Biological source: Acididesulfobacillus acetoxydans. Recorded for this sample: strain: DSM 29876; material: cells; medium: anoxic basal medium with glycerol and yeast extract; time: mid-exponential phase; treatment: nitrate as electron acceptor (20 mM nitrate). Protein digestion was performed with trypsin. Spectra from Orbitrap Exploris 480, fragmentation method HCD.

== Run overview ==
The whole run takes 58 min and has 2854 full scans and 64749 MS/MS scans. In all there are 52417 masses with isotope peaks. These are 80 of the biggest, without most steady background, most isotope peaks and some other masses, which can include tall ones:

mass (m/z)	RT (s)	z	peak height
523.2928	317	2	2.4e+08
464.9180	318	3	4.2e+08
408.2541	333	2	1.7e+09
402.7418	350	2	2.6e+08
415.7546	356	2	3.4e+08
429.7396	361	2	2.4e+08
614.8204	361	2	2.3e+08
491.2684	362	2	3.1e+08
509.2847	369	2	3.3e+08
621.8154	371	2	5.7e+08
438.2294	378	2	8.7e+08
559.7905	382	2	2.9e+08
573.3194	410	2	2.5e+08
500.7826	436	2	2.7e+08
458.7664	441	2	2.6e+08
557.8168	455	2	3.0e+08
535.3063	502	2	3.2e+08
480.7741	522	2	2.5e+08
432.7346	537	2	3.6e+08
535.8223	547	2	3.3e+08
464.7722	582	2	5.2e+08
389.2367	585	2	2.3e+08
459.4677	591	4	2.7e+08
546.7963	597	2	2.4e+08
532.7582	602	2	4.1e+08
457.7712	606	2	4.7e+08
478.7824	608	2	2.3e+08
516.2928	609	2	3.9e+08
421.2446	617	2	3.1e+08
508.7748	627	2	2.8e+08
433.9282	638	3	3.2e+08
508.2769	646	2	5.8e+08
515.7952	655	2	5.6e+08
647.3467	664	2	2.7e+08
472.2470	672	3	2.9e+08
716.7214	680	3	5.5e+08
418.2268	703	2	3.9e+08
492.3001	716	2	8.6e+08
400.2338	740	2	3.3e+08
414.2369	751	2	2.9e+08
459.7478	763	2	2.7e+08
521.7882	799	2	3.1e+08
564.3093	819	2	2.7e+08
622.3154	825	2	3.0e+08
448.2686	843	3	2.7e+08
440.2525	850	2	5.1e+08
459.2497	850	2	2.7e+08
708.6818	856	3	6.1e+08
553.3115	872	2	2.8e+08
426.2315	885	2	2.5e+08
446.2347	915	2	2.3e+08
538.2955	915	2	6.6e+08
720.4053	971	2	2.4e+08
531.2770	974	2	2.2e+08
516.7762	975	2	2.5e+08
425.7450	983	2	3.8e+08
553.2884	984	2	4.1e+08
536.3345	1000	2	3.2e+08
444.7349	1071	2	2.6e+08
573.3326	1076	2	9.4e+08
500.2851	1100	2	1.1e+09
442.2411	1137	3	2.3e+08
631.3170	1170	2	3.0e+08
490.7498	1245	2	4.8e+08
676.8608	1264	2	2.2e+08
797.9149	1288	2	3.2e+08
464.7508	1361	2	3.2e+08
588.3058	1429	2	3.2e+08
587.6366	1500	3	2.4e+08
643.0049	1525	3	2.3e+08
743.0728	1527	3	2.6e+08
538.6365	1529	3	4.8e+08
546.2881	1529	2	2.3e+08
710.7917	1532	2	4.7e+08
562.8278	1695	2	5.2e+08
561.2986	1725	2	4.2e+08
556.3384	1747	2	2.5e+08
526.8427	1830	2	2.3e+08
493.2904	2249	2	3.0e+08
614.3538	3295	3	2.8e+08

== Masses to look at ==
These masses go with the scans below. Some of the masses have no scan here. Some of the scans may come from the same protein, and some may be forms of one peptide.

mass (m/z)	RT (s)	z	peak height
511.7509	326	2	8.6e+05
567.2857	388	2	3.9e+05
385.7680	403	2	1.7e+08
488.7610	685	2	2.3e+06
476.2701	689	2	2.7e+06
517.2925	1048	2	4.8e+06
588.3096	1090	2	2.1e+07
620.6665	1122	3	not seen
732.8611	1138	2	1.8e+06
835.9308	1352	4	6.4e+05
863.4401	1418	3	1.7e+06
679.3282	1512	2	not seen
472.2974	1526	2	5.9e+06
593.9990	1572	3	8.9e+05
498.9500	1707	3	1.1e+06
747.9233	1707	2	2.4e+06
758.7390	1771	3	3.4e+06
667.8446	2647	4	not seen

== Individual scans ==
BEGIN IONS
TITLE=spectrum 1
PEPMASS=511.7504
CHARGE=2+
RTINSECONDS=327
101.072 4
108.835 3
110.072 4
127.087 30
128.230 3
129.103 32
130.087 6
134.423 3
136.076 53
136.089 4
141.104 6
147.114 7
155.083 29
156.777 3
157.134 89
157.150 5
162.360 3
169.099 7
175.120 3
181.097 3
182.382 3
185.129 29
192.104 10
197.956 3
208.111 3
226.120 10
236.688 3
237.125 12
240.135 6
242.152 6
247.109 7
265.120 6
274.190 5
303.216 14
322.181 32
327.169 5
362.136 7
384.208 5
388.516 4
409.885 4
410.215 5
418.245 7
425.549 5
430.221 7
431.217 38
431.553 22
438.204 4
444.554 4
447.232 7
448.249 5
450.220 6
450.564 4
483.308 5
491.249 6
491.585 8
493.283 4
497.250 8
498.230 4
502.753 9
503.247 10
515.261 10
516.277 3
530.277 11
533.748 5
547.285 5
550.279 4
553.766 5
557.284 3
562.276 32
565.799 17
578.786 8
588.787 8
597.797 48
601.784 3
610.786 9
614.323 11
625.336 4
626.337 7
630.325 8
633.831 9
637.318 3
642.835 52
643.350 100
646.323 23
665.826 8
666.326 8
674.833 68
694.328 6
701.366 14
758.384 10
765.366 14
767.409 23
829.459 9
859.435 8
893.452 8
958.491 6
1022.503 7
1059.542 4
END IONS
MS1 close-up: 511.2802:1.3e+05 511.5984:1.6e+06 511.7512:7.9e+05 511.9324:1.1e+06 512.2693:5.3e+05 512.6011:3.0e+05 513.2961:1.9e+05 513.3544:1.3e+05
Candidate: YTDPRNEK
Conf.: 0.50
Interpreted peaks:
129.103: y1-H2O
130.087: y1-NH3
136.076: imm. Y
147.114: y1
237.125: a2
247.109: b2-H2O
265.120: b2
322.181: y5 2+
362.136: b3-H2O
430.221: y7 2+
497.250: int PRNE
643.350: y5
758.384: y6
859.435: y7
Likely co-fragmented peptide: ALGPATEKAM(ox)EDRK/3 at m/z 511.60, with b2 185.129, b3 242.152, y2 303.216, y3 418.245, y4 547.285, y6 765.366, y7 893.452, y8 1022.503

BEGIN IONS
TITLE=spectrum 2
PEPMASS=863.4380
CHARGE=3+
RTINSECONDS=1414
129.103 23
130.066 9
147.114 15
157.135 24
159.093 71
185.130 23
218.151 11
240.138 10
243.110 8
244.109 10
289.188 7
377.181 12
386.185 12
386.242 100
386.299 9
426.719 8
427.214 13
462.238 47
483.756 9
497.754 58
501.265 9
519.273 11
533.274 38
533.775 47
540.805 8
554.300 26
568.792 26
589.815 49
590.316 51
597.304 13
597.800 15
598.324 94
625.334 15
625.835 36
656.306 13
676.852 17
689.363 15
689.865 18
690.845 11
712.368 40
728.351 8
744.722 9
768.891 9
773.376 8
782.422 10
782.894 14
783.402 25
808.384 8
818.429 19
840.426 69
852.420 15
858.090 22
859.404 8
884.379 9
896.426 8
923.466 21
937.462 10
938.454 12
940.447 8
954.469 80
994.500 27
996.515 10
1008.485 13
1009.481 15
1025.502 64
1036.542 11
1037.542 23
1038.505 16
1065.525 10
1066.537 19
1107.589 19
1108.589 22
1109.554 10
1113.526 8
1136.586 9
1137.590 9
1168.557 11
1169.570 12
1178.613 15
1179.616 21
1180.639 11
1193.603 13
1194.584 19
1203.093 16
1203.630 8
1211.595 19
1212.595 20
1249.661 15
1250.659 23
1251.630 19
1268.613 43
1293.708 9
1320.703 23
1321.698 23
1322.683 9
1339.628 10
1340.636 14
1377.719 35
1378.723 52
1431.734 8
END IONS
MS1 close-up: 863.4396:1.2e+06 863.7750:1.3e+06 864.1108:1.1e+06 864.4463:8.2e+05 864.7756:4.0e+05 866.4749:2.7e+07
Candidate: LAPDGRTEPVAAAAGWANGANPDPAAK
Conf.: 0.99
Interpreted peaks:
129.103: y1-H2O
147.114: y1
157.135: a2
159.093: imm. W
185.130: b2
218.151: y2
240.138: int PAA
243.110: int ANG
244.109: int GW
289.188: y3
386.185: int AAGW
386.242: y4
501.265: y5
554.300: b11 2+
589.815: b12 2+
590.316: b12 2+ iso1
598.324: y6
625.334: b13 2+
656.306: int PDGRTE
689.363: b15 2+
689.865: b15 2+ iso1
712.368: y7
783.402: y8
840.426: b8
954.469: y10
1008.485: y11-NH3
1009.481: y11-NH3 iso1
1025.502: y11
1036.542: b10
1107.589: b11
1108.589: b11 iso1
1178.613: b12
1179.616: b12 iso1
1193.603: y25-H2O 2+
1211.595: y12
1212.595: b26-H2O 2+
1249.661: b13
1268.613: y13
1320.703: b14
1321.698: b14 iso1
1339.628: y14
1340.636: y14 iso1
1377.719: b15
1378.723: b15 iso1

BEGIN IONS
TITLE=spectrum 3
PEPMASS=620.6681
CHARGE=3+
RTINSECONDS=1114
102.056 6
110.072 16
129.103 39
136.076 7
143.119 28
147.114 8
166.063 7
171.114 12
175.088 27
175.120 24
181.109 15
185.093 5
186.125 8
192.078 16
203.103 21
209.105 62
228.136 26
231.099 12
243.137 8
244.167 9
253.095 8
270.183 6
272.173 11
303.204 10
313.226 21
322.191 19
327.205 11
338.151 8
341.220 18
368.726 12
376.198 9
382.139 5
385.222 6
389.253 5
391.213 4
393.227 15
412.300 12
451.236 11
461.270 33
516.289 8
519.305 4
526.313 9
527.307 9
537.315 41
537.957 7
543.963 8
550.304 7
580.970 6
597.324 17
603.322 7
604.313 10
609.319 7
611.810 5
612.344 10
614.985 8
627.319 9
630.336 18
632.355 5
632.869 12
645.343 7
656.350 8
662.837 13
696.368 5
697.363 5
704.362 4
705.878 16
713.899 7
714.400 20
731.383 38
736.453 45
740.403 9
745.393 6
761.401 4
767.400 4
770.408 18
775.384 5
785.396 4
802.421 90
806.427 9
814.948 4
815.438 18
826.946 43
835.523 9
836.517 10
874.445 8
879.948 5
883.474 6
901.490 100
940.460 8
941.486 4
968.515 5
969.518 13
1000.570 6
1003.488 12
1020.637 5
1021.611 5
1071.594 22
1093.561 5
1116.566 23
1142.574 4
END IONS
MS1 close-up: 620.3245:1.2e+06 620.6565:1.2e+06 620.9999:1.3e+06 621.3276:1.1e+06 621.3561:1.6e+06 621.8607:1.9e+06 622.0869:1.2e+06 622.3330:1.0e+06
Candidate: unassigned

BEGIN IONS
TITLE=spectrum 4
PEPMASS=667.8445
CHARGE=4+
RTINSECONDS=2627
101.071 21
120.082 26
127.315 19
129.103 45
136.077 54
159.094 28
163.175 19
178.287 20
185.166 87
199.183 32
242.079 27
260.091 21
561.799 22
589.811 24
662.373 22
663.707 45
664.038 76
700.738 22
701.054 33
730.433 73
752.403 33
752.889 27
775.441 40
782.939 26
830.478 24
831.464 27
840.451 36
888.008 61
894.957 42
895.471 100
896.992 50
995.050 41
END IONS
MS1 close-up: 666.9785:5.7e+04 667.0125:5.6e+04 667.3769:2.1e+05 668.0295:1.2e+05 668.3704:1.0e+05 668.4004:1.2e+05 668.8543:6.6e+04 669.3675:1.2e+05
Candidate: GSDYEQPVLDFIEKMKGLNEISR
Conf.: 0.60
Interpreted peaks:
101.071: imm. Q
120.082: imm. F
136.077: imm. Y
242.079: b3-H2O
260.091: b3
663.707: y17 3+
664.038: y17 3+ iso1
782.939: y13 2+
840.451: y14 2+
896.992: y15 2+
995.050: y17 2+

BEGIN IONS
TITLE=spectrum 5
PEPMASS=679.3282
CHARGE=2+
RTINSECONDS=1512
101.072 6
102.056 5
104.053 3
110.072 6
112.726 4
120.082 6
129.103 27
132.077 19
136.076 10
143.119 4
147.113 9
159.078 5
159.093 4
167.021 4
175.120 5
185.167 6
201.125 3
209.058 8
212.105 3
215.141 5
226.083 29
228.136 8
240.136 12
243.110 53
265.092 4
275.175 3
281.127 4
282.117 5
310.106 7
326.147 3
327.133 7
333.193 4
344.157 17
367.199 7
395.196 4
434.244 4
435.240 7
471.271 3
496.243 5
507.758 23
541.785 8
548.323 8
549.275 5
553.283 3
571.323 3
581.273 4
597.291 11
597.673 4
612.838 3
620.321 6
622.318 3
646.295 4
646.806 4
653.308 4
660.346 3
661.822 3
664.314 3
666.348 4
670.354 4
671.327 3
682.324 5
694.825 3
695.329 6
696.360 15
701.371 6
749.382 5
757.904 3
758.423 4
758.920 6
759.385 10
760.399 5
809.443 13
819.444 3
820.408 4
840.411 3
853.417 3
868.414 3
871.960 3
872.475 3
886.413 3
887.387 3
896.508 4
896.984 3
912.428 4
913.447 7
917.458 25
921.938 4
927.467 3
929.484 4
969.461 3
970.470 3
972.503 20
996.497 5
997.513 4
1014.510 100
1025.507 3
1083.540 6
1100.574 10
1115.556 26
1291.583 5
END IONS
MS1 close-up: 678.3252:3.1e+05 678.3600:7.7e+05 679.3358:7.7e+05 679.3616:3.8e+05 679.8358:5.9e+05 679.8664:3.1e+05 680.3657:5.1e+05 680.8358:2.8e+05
Candidate: NQTPPAEWTWK
Conf.: 0.90
Interpreted peaks:
101.072: imm. Q
102.056: imm. E
129.103: y1-H2O
147.113: y1
159.093: imm. W
226.083: b2-NH3
243.110: b2
326.147: b3-H2O
327.133: b3-NH3
333.193: y2
344.157: b3
367.199: int TPPA
395.196: int PPAE
434.244: y3
507.758: y8 2+
549.275: y9-H2O 2+
581.273: int PPAEW
620.321: y4
622.318: y10 2+
682.324: int PPAEWT
820.408: y6
917.458: y7
996.497: y8-H2O
1014.510: y8
1115.556: y9
Likely co-fragmented peptide: TRIHDTEHWDPPATGAGIGMIDAPR/4 at m/z 679.34, with y1 175.120, y5 571.323, y7 759.385, b7 853.417, y8 872.475, b10 1291.583

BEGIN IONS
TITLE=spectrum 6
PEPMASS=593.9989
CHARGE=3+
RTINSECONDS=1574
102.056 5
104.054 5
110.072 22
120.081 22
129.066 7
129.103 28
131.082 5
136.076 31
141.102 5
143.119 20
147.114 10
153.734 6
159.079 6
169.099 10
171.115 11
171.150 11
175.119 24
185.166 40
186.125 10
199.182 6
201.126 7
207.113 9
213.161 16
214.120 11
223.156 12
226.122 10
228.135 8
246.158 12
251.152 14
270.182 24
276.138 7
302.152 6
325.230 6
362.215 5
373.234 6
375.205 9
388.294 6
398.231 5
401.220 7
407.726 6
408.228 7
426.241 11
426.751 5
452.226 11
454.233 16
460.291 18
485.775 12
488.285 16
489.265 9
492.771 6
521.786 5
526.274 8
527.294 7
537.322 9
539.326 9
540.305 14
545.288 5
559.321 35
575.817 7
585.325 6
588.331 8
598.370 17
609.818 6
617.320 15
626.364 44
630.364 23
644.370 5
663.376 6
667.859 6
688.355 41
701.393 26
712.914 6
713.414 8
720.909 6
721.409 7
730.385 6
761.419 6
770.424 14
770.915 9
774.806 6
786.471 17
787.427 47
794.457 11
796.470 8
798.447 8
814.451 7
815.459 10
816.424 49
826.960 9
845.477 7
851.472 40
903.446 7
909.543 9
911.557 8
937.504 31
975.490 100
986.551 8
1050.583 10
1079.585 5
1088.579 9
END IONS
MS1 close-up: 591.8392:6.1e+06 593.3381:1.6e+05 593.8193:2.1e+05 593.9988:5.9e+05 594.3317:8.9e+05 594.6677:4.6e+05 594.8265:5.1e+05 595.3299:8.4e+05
Candidate: ERIQVPAGIDAAALEAR
Conf.: 0.99
Interpreted peaks:
102.056: a1
175.119: y1
214.120: int AAA
226.122: int PAG
246.158: y2
362.215: b6 2+
375.205: y3
426.241: b8 2+
454.233: int PAGID
488.285: y4
527.294: b4
540.305: b10 2+
559.321: y5
575.817: b11 2+
588.331: parent-NH3 3+
598.370: a5
626.364: b5
630.364: y6
701.393: y7
794.457: b7
816.424: y8
851.472: b8
1079.585: b10

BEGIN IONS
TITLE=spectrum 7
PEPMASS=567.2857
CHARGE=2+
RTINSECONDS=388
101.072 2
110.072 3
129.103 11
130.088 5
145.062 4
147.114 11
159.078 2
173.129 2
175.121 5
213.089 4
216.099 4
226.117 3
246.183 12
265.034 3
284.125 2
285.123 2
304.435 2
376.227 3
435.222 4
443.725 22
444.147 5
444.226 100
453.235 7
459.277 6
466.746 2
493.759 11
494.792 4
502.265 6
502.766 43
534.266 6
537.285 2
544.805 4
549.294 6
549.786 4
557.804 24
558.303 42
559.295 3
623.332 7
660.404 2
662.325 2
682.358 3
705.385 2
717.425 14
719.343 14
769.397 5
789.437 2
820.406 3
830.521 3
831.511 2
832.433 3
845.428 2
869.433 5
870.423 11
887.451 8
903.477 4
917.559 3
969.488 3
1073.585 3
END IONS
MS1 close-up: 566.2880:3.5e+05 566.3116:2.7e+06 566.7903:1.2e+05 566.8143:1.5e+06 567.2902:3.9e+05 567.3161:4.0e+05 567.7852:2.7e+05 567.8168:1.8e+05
Candidate: ETALGQSGAGSR
Conf.: 0.99
Interpreted peaks:
101.072: imm. Q
175.121: y1
213.089: b2-H2O
216.099: int SGA
284.125: b3-H2O
443.725: y10-NH3 2+
493.759: y11-H2O 2+
502.766: y11 2+
534.266: y6
662.325: y7
719.343: y8
832.433: y9
903.477: y10

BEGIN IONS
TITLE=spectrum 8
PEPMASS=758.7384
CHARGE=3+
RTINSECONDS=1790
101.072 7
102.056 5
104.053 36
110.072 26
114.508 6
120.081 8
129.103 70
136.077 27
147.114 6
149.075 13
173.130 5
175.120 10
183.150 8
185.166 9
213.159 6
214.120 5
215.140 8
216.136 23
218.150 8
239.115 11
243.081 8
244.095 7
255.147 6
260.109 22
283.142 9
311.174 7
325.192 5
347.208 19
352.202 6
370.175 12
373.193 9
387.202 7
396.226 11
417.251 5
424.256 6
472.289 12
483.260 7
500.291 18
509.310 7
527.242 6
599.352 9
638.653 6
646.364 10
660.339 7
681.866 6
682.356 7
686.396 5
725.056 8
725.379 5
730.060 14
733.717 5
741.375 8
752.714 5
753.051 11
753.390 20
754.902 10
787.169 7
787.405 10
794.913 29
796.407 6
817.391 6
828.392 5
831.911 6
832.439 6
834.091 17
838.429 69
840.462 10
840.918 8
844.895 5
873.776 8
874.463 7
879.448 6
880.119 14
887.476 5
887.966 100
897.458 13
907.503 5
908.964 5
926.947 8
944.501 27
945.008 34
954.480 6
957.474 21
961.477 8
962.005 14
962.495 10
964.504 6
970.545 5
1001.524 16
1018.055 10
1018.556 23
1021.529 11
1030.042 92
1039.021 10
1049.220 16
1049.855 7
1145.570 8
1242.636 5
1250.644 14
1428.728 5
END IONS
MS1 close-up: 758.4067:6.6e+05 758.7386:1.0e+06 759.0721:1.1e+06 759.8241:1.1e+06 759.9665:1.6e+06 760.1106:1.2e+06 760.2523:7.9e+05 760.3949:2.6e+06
Candidate: SKGNIVSPEEIINRFGADTAR
Conf.: 0.90
Interpreted peaks:
102.056: imm. E
120.081: imm. F
175.120: y1
216.136: b2
244.095: int GAD
255.147: b3-H2O
347.208: y3
370.175: b4-NH3
387.202: b4
472.289: a5
483.260: b5-NH3
500.291: b5
599.352: b6
681.866: y12 2+
686.396: b7
794.913: y14 2+
838.429: y15 2+
879.448: y16-NH3 2+
887.966: y16 2+
944.501: y17 2+
945.008: y17 2+ iso1
964.504: b18 2+
1001.524: y18 2+
1021.529: y19-NH3 2+
1030.042: y19 2+

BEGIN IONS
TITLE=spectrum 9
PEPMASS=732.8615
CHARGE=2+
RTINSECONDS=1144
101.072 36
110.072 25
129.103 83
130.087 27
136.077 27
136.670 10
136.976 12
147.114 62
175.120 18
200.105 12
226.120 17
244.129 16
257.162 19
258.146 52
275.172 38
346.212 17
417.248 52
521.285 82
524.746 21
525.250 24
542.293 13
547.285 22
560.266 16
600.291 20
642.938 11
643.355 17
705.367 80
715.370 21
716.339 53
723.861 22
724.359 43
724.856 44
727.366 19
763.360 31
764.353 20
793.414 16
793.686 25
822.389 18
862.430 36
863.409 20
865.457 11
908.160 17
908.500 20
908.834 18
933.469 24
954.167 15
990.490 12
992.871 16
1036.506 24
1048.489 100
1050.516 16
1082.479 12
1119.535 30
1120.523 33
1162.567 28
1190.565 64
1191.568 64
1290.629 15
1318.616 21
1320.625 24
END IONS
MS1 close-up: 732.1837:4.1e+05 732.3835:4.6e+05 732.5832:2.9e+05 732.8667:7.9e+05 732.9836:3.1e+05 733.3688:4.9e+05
Candidate: RAWGEYVADAAQK
Conf.: 0.90
Interpreted peaks:
101.072: imm. Q
129.103: y1-H2O
130.087: y1-NH3
136.077: imm. Y
147.114: y1
200.105: int AQ
257.162: y2-H2O
258.146: y2-NH3
275.172: y2
346.212: y3
417.248: y4
524.746: b9 2+
525.250: b9 2+ iso1
560.266: b10 2+
600.291: b5
723.861: parent-H2O 2+
724.359: parent-NH3 2+
724.856: parent-NH3 2+ iso1
763.360: b6
862.430: b7
865.457: y8
933.469: b8
1048.489: b9
1119.535: b10
1162.567: a11
1190.565: b11
1191.568: b11 iso1
1290.629: y12-H2O
1318.616: b12

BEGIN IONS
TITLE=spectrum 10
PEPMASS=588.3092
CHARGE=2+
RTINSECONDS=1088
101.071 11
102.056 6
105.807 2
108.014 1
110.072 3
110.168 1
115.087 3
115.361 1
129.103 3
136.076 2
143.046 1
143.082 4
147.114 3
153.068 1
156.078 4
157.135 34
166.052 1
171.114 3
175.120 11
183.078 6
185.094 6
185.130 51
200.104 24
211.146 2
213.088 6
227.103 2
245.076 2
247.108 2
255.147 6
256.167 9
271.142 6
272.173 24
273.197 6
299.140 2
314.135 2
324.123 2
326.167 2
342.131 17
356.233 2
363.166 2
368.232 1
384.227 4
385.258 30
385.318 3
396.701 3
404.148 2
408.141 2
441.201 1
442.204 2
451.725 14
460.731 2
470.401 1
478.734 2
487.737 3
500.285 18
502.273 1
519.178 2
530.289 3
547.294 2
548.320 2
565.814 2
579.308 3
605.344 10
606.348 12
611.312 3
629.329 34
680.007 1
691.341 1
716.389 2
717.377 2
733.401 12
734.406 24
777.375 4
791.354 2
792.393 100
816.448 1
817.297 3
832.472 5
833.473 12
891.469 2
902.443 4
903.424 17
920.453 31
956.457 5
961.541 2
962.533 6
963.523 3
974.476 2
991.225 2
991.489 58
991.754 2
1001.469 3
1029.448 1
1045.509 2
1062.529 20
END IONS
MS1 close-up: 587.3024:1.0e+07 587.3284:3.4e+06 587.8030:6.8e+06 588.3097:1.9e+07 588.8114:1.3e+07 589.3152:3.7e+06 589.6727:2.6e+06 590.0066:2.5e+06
Candidate: LAAQYEDIPR
Conf.: 0.99
Interpreted peaks:
101.071: imm. Q
102.056: imm. E
115.087: int AA-CO
136.076: imm. Y
143.082: int AA
157.135: a2
175.120: y1
185.130: b2
200.104: int AQ
211.146: int IP
245.076: int ED
255.147: y2-NH3
256.167: b3
271.142: int AAQ
272.173: y2
356.233: a4
363.166: int AQY
368.232: y3-NH3
384.227: b4
385.258: y3
396.701: y6 2+
408.141: int YED
451.725: y7-H2O 2+
460.731: y7 2+
487.737: y8-NH3 2+
500.285: y4
547.294: b5
579.308: parent-H2O 2+
611.312: y5-H2O
629.329: y5
792.393: y6
902.443: y7-H2O
903.424: y7-NH3
920.453: y7
991.489: y8
1045.509: y9-NH3
1062.529: y9
Likely co-fragmented peptide: DPEVQGYPIR/2 at m/z 587.30, with b2 213.088, b3 342.131, b4 441.201, y4 548.320, y5 605.344, y6 733.401, y7 832.472

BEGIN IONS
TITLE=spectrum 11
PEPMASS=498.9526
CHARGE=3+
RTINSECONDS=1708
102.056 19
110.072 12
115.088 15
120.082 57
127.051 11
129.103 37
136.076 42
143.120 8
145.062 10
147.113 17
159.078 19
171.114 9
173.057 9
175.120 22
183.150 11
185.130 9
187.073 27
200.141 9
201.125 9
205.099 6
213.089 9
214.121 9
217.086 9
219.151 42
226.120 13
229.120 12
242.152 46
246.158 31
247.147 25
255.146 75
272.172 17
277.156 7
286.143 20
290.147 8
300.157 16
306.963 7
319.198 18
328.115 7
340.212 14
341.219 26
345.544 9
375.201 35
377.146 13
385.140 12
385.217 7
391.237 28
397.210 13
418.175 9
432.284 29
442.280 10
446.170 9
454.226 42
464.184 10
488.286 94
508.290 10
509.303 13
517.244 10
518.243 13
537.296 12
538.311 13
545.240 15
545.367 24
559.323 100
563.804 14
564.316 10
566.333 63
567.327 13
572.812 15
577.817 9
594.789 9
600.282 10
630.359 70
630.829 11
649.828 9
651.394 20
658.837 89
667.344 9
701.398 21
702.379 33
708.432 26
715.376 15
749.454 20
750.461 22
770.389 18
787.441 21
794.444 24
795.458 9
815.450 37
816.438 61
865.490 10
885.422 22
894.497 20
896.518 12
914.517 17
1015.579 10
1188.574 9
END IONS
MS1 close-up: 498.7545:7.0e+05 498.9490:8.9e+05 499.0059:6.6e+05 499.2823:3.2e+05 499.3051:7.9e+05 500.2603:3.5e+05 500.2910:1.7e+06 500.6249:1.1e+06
Compared with scan 6, the neutral mass is about 285.14 Da lighter. Recurring here: scan 6's y1, y2, y3, y4, y5, y6 and y7. Moved by the same mass: scan 6's b4 to 242.152 (b2 here), b5 to 341.219 (b3 here), b8 to 566.333 (b6 here), b10 to 794.444 (b8 here).
Candidate: IQVPAGIDAAALEAR
Conf.: 0.99
Interpreted peaks:
102.056: imm. E
175.120: y1
214.121: int AAA
226.120: int PAG
242.152: b2
246.158: y2
286.143: int GID
300.157: int IDA
341.219: b3
375.201: y3
488.286: y4
559.323: y5
566.333: b6
577.817: y12 2+
630.359: y6
701.398: y7
794.444: b8
865.490: b9
Likely co-fragmented peptide: KYVPLGEYLLTAK/3 at m/z 498.96, with y1 147.113, y3 319.198, b3 391.237, y4 432.284, y5 545.367, y6 708.432, b7 787.441, y8 894.497

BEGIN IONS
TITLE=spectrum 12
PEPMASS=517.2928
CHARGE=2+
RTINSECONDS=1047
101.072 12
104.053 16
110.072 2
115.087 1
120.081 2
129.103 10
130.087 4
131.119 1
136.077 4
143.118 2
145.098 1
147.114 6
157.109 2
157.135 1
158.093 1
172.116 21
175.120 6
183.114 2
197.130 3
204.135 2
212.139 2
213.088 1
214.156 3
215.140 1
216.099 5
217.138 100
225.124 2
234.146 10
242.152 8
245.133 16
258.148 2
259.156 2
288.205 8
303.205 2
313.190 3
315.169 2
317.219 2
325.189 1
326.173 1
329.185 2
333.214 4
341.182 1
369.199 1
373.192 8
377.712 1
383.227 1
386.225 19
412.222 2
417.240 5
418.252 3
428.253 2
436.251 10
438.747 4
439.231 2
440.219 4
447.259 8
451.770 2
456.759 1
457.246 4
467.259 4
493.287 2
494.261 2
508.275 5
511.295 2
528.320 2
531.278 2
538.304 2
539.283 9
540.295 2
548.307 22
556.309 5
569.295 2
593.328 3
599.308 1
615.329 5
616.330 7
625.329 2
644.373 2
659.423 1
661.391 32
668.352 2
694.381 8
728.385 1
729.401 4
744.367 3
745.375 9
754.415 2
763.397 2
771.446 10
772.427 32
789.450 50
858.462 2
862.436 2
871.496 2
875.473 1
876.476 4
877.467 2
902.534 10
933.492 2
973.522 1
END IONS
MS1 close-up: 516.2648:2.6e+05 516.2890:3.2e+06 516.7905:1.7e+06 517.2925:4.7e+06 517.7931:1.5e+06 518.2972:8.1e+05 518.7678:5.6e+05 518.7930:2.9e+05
Candidate: MIQLTNVSK
Conf.: 0.99
Interpreted peaks:
101.072: imm. Q
104.053: imm. M
129.103: y1-H2O
130.087: y1-NH3
147.114: y1
197.130: int LT-H2O
214.156: int IQ-CO
215.140: int LT
216.099: int TN
217.138: a2
234.146: y2
242.152: int IQ
245.133: b2
315.169: int TNV
329.185: int LTN
333.214: y3
373.192: b3
386.225: y7-H2O 2+
428.253: int LTNV
447.259: y4
451.770: y8 2+
457.246: int QLTN
531.278: y5-NH3
548.307: y5
661.391: y6
771.446: y7-H2O
772.427: y7-NH3
789.450: y7
902.534: y8

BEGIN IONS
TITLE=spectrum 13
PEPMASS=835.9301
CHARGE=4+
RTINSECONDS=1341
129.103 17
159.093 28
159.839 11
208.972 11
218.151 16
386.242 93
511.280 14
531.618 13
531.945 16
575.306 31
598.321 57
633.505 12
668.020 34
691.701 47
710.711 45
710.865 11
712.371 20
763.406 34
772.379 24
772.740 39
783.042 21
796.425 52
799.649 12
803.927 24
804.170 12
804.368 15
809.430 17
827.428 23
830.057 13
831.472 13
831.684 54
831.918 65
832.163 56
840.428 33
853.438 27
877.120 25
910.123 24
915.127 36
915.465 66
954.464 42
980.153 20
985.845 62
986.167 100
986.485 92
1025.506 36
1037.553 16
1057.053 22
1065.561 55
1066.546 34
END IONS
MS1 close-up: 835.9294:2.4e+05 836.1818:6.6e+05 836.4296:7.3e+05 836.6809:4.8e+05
Compared with scan 2, this peptide measures about 752.40 Da heavier. The peaks in common include scan 2's y2, y4, y6, y7, y10 and y11. Moved by the same mass, divided by the ion's charge: that scan's b15 2+ to 1065.561 (b21 2+ here).
Candidate: EVRPDRLAPDGRTEPVAAAAGWANGANPDPAAK
Conf.: 0.90
Interpreted peaks:
129.103: y1-H2O
159.093: imm. W
218.151: y2
386.242: y4
531.618: b14 3+
575.306: b10 2+
598.321: y6
668.020: b19 3+
691.701: b20 3+
710.711: b21 3+
712.371: y7
772.740: b22 3+
796.425: b23 3+
831.684: parent-NH3 4+
840.428: y9
853.438: b25 3+
877.120: b26 3+
915.127: b27 3+
915.465: y28 3+
954.464: y10
986.167: y30 3+
1025.506: y11
1057.053: b21-NH3 2+
1065.561: b21 2+

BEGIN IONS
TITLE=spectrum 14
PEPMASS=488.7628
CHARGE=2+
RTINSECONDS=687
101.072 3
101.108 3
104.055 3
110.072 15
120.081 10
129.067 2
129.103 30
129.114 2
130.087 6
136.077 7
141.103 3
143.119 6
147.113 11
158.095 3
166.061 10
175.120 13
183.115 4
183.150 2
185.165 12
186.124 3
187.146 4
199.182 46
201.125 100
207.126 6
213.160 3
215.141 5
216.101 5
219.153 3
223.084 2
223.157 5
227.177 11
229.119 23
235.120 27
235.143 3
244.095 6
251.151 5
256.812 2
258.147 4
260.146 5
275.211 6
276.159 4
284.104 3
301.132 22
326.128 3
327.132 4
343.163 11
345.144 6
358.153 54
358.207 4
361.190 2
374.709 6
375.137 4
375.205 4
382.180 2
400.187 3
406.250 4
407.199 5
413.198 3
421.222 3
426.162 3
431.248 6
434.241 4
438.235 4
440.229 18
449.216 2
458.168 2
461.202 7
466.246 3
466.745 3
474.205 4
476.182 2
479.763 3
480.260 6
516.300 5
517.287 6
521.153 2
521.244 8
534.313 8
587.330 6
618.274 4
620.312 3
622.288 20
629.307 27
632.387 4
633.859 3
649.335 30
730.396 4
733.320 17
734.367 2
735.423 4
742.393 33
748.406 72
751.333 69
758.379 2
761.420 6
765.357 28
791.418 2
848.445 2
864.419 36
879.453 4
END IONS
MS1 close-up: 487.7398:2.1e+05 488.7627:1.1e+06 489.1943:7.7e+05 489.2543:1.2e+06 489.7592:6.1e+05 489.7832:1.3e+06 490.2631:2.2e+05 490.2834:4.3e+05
Candidate: DIVDQMKK
Conf.: 0.99
Interpreted peaks:
101.072: imm. Q
101.108: imm. K
104.055: imm. M
129.103: y1-H2O
130.087: y1-NH3
147.113: y1
201.125: a2
229.119: b2
275.211: y2
343.163: int VDQ
374.709: y6 2+
375.137: int DQM
406.250: y3
407.199: b7-NH3 2+
431.248: y7 2+
474.205: int VDQM
479.763: parent-H2O 2+
516.300: y4-H2O
517.287: y4-NH3
534.313: y4
649.335: y5
730.396: y6-H2O
748.406: y6
Likely co-fragmented peptide: LLETNMEK/2 at m/z 489.26, with b2 227.177, y2 276.159, y4 521.244, y5 622.288, y6 751.333, y7 864.419

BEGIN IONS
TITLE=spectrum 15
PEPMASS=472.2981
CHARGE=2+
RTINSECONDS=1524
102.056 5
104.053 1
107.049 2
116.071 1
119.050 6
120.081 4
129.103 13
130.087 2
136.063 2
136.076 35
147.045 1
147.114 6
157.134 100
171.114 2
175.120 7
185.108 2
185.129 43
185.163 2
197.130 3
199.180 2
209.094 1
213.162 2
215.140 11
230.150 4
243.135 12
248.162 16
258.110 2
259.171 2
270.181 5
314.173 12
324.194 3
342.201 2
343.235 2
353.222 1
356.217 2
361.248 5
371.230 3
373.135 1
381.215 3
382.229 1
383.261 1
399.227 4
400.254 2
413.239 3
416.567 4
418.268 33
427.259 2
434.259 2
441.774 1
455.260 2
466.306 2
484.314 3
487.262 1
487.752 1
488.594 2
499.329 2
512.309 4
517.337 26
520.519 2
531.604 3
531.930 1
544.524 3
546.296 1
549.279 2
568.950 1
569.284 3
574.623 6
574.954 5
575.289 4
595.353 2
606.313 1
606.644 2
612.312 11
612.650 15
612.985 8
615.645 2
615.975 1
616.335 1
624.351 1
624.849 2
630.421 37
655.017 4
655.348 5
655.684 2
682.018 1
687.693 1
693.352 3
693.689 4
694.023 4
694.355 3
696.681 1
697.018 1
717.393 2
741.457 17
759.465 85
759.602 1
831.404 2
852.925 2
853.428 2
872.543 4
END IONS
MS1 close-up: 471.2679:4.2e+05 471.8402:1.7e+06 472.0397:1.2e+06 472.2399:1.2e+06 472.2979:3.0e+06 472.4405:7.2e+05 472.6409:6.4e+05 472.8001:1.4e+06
Candidate: ALELVGLTK
Conf.: 0.99
Interpreted peaks:
102.056: imm. E
129.103: y1-H2O
130.087: y1-NH3
147.114: y1
157.134: a2
171.114: int GL
185.129: b2
197.130: int LT-H2O
213.162: int LV
215.140: int LT
230.150: y2-H2O
243.135: int LE
248.162: y2
259.171: y5 2+
270.181: int LVG
314.173: b3
324.194: int ELV-H2O
342.201: int ELV
343.235: y3-H2O
356.217: int LEL
361.248: y3
371.230: y7-H2O 2+
399.227: int ELVG
400.254: y4-H2O
418.268: y4
427.259: b4
499.329: y5-H2O
517.337: y5
630.421: y6
741.457: y7-H2O
759.465: y7
872.543: y8

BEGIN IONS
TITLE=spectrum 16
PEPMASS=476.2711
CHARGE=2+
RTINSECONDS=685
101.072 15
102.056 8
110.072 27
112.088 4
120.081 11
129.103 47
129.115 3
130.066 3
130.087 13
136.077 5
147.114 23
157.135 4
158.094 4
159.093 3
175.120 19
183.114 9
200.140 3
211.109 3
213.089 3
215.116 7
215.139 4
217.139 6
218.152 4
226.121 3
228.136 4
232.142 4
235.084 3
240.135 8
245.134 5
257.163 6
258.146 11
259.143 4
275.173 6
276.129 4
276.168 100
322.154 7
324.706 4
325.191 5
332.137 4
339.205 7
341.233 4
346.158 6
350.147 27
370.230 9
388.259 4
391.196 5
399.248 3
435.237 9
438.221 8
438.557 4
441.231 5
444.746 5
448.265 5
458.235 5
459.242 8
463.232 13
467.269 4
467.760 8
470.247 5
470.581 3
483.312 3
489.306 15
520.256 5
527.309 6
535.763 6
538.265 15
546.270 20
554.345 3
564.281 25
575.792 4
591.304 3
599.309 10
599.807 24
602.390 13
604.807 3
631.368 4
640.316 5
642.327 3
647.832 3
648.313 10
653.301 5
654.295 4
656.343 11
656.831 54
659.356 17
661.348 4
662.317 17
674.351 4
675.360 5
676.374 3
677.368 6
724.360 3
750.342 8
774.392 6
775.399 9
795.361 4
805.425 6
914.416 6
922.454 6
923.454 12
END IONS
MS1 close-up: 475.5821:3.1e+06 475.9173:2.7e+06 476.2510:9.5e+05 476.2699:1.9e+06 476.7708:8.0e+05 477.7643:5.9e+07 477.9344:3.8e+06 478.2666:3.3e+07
Candidate: (pyro)-QTHLTIQK
Conf.: 0.99
Interpreted peaks:
101.072: imm. Q
110.072: imm. H
129.103: y1-H2O
130.087: y1-NH3
147.114: y1
213.089: b2
257.163: y2-H2O
258.146: y2-NH3
275.173: y2
322.154: a3
332.137: b3-H2O
350.147: b3
370.230: y6 2+
388.259: y3
435.237: a4
463.232: b4
467.269: parent-H2O 2+
467.760: parent-NH3 2+
489.306: y4
546.270: b5-H2O
564.281: b5
602.390: y5
659.356: b6-H2O
677.368: b6
805.425: b7

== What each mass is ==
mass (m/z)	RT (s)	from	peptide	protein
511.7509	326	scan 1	YTDPRNEK (only a guess)	leuS, if the peptide is right
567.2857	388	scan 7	ETALGQSGAGSR	Uncharacterized protein (A0A8S0XC92)
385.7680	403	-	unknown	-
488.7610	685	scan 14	DIVDQMKK	ftsE
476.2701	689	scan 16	(pyro)-QTHLTIQK	leuS
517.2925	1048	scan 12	MIQLTNVSK	ftsE
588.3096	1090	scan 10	LAAQYEDIPR	leuS
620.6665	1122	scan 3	unknown	-
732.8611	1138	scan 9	RAWGEYVADAAQK	Uncharacterized protein (A0A8S0XC92)
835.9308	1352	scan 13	EVRPDRLAPDGRTEPVAAAAGWANGANPDPAAK	leuS
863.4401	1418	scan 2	LAPDGRTEPVAAAAGWANGANPDPAAK	leuS
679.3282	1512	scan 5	NQTPPAEWTWK	leuS
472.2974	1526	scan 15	ALELVGLTK	ftsE
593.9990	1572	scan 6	ERIQVPAGIDAAALEAR	leuS
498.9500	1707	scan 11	IQVPAGIDAAALEAR	leuS
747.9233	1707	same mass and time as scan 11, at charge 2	IQVPAGIDAAALEAR	leuS
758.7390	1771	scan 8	SKGNIVSPEEIINRFGADTAR	leuS
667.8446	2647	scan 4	GSDYEQPVLDFIEKMKGLNEISR (uncertain)	leuS, if the peptide is right

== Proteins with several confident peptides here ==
- Scans 2, 5, 6, 8, 10, 11, 13 and 16: 8 peptides of Leucine--tRNA ligase (leuS, A0A8S0VVF4). These scans cover residues 93-103, 587-607, 640-649, 663-695, 700-707 and 808-824 of its 856 residues. Scans 1 and 4 may belong here too.
- Scans 7 and 9: 2 peptides of Uncharacterized protein (DEACI_2859, A0A8S0XC92). These scans cover residues 74-85 and 105-117 of its 154 residues.
- Scans 12, 14 and 15: 3 peptides of Cell division ATP-binding protein FtsE (ftsE, A0A8S0WDZ0). These scans cover residues 1-9, 121-129 and 198-205 of its 228 residues.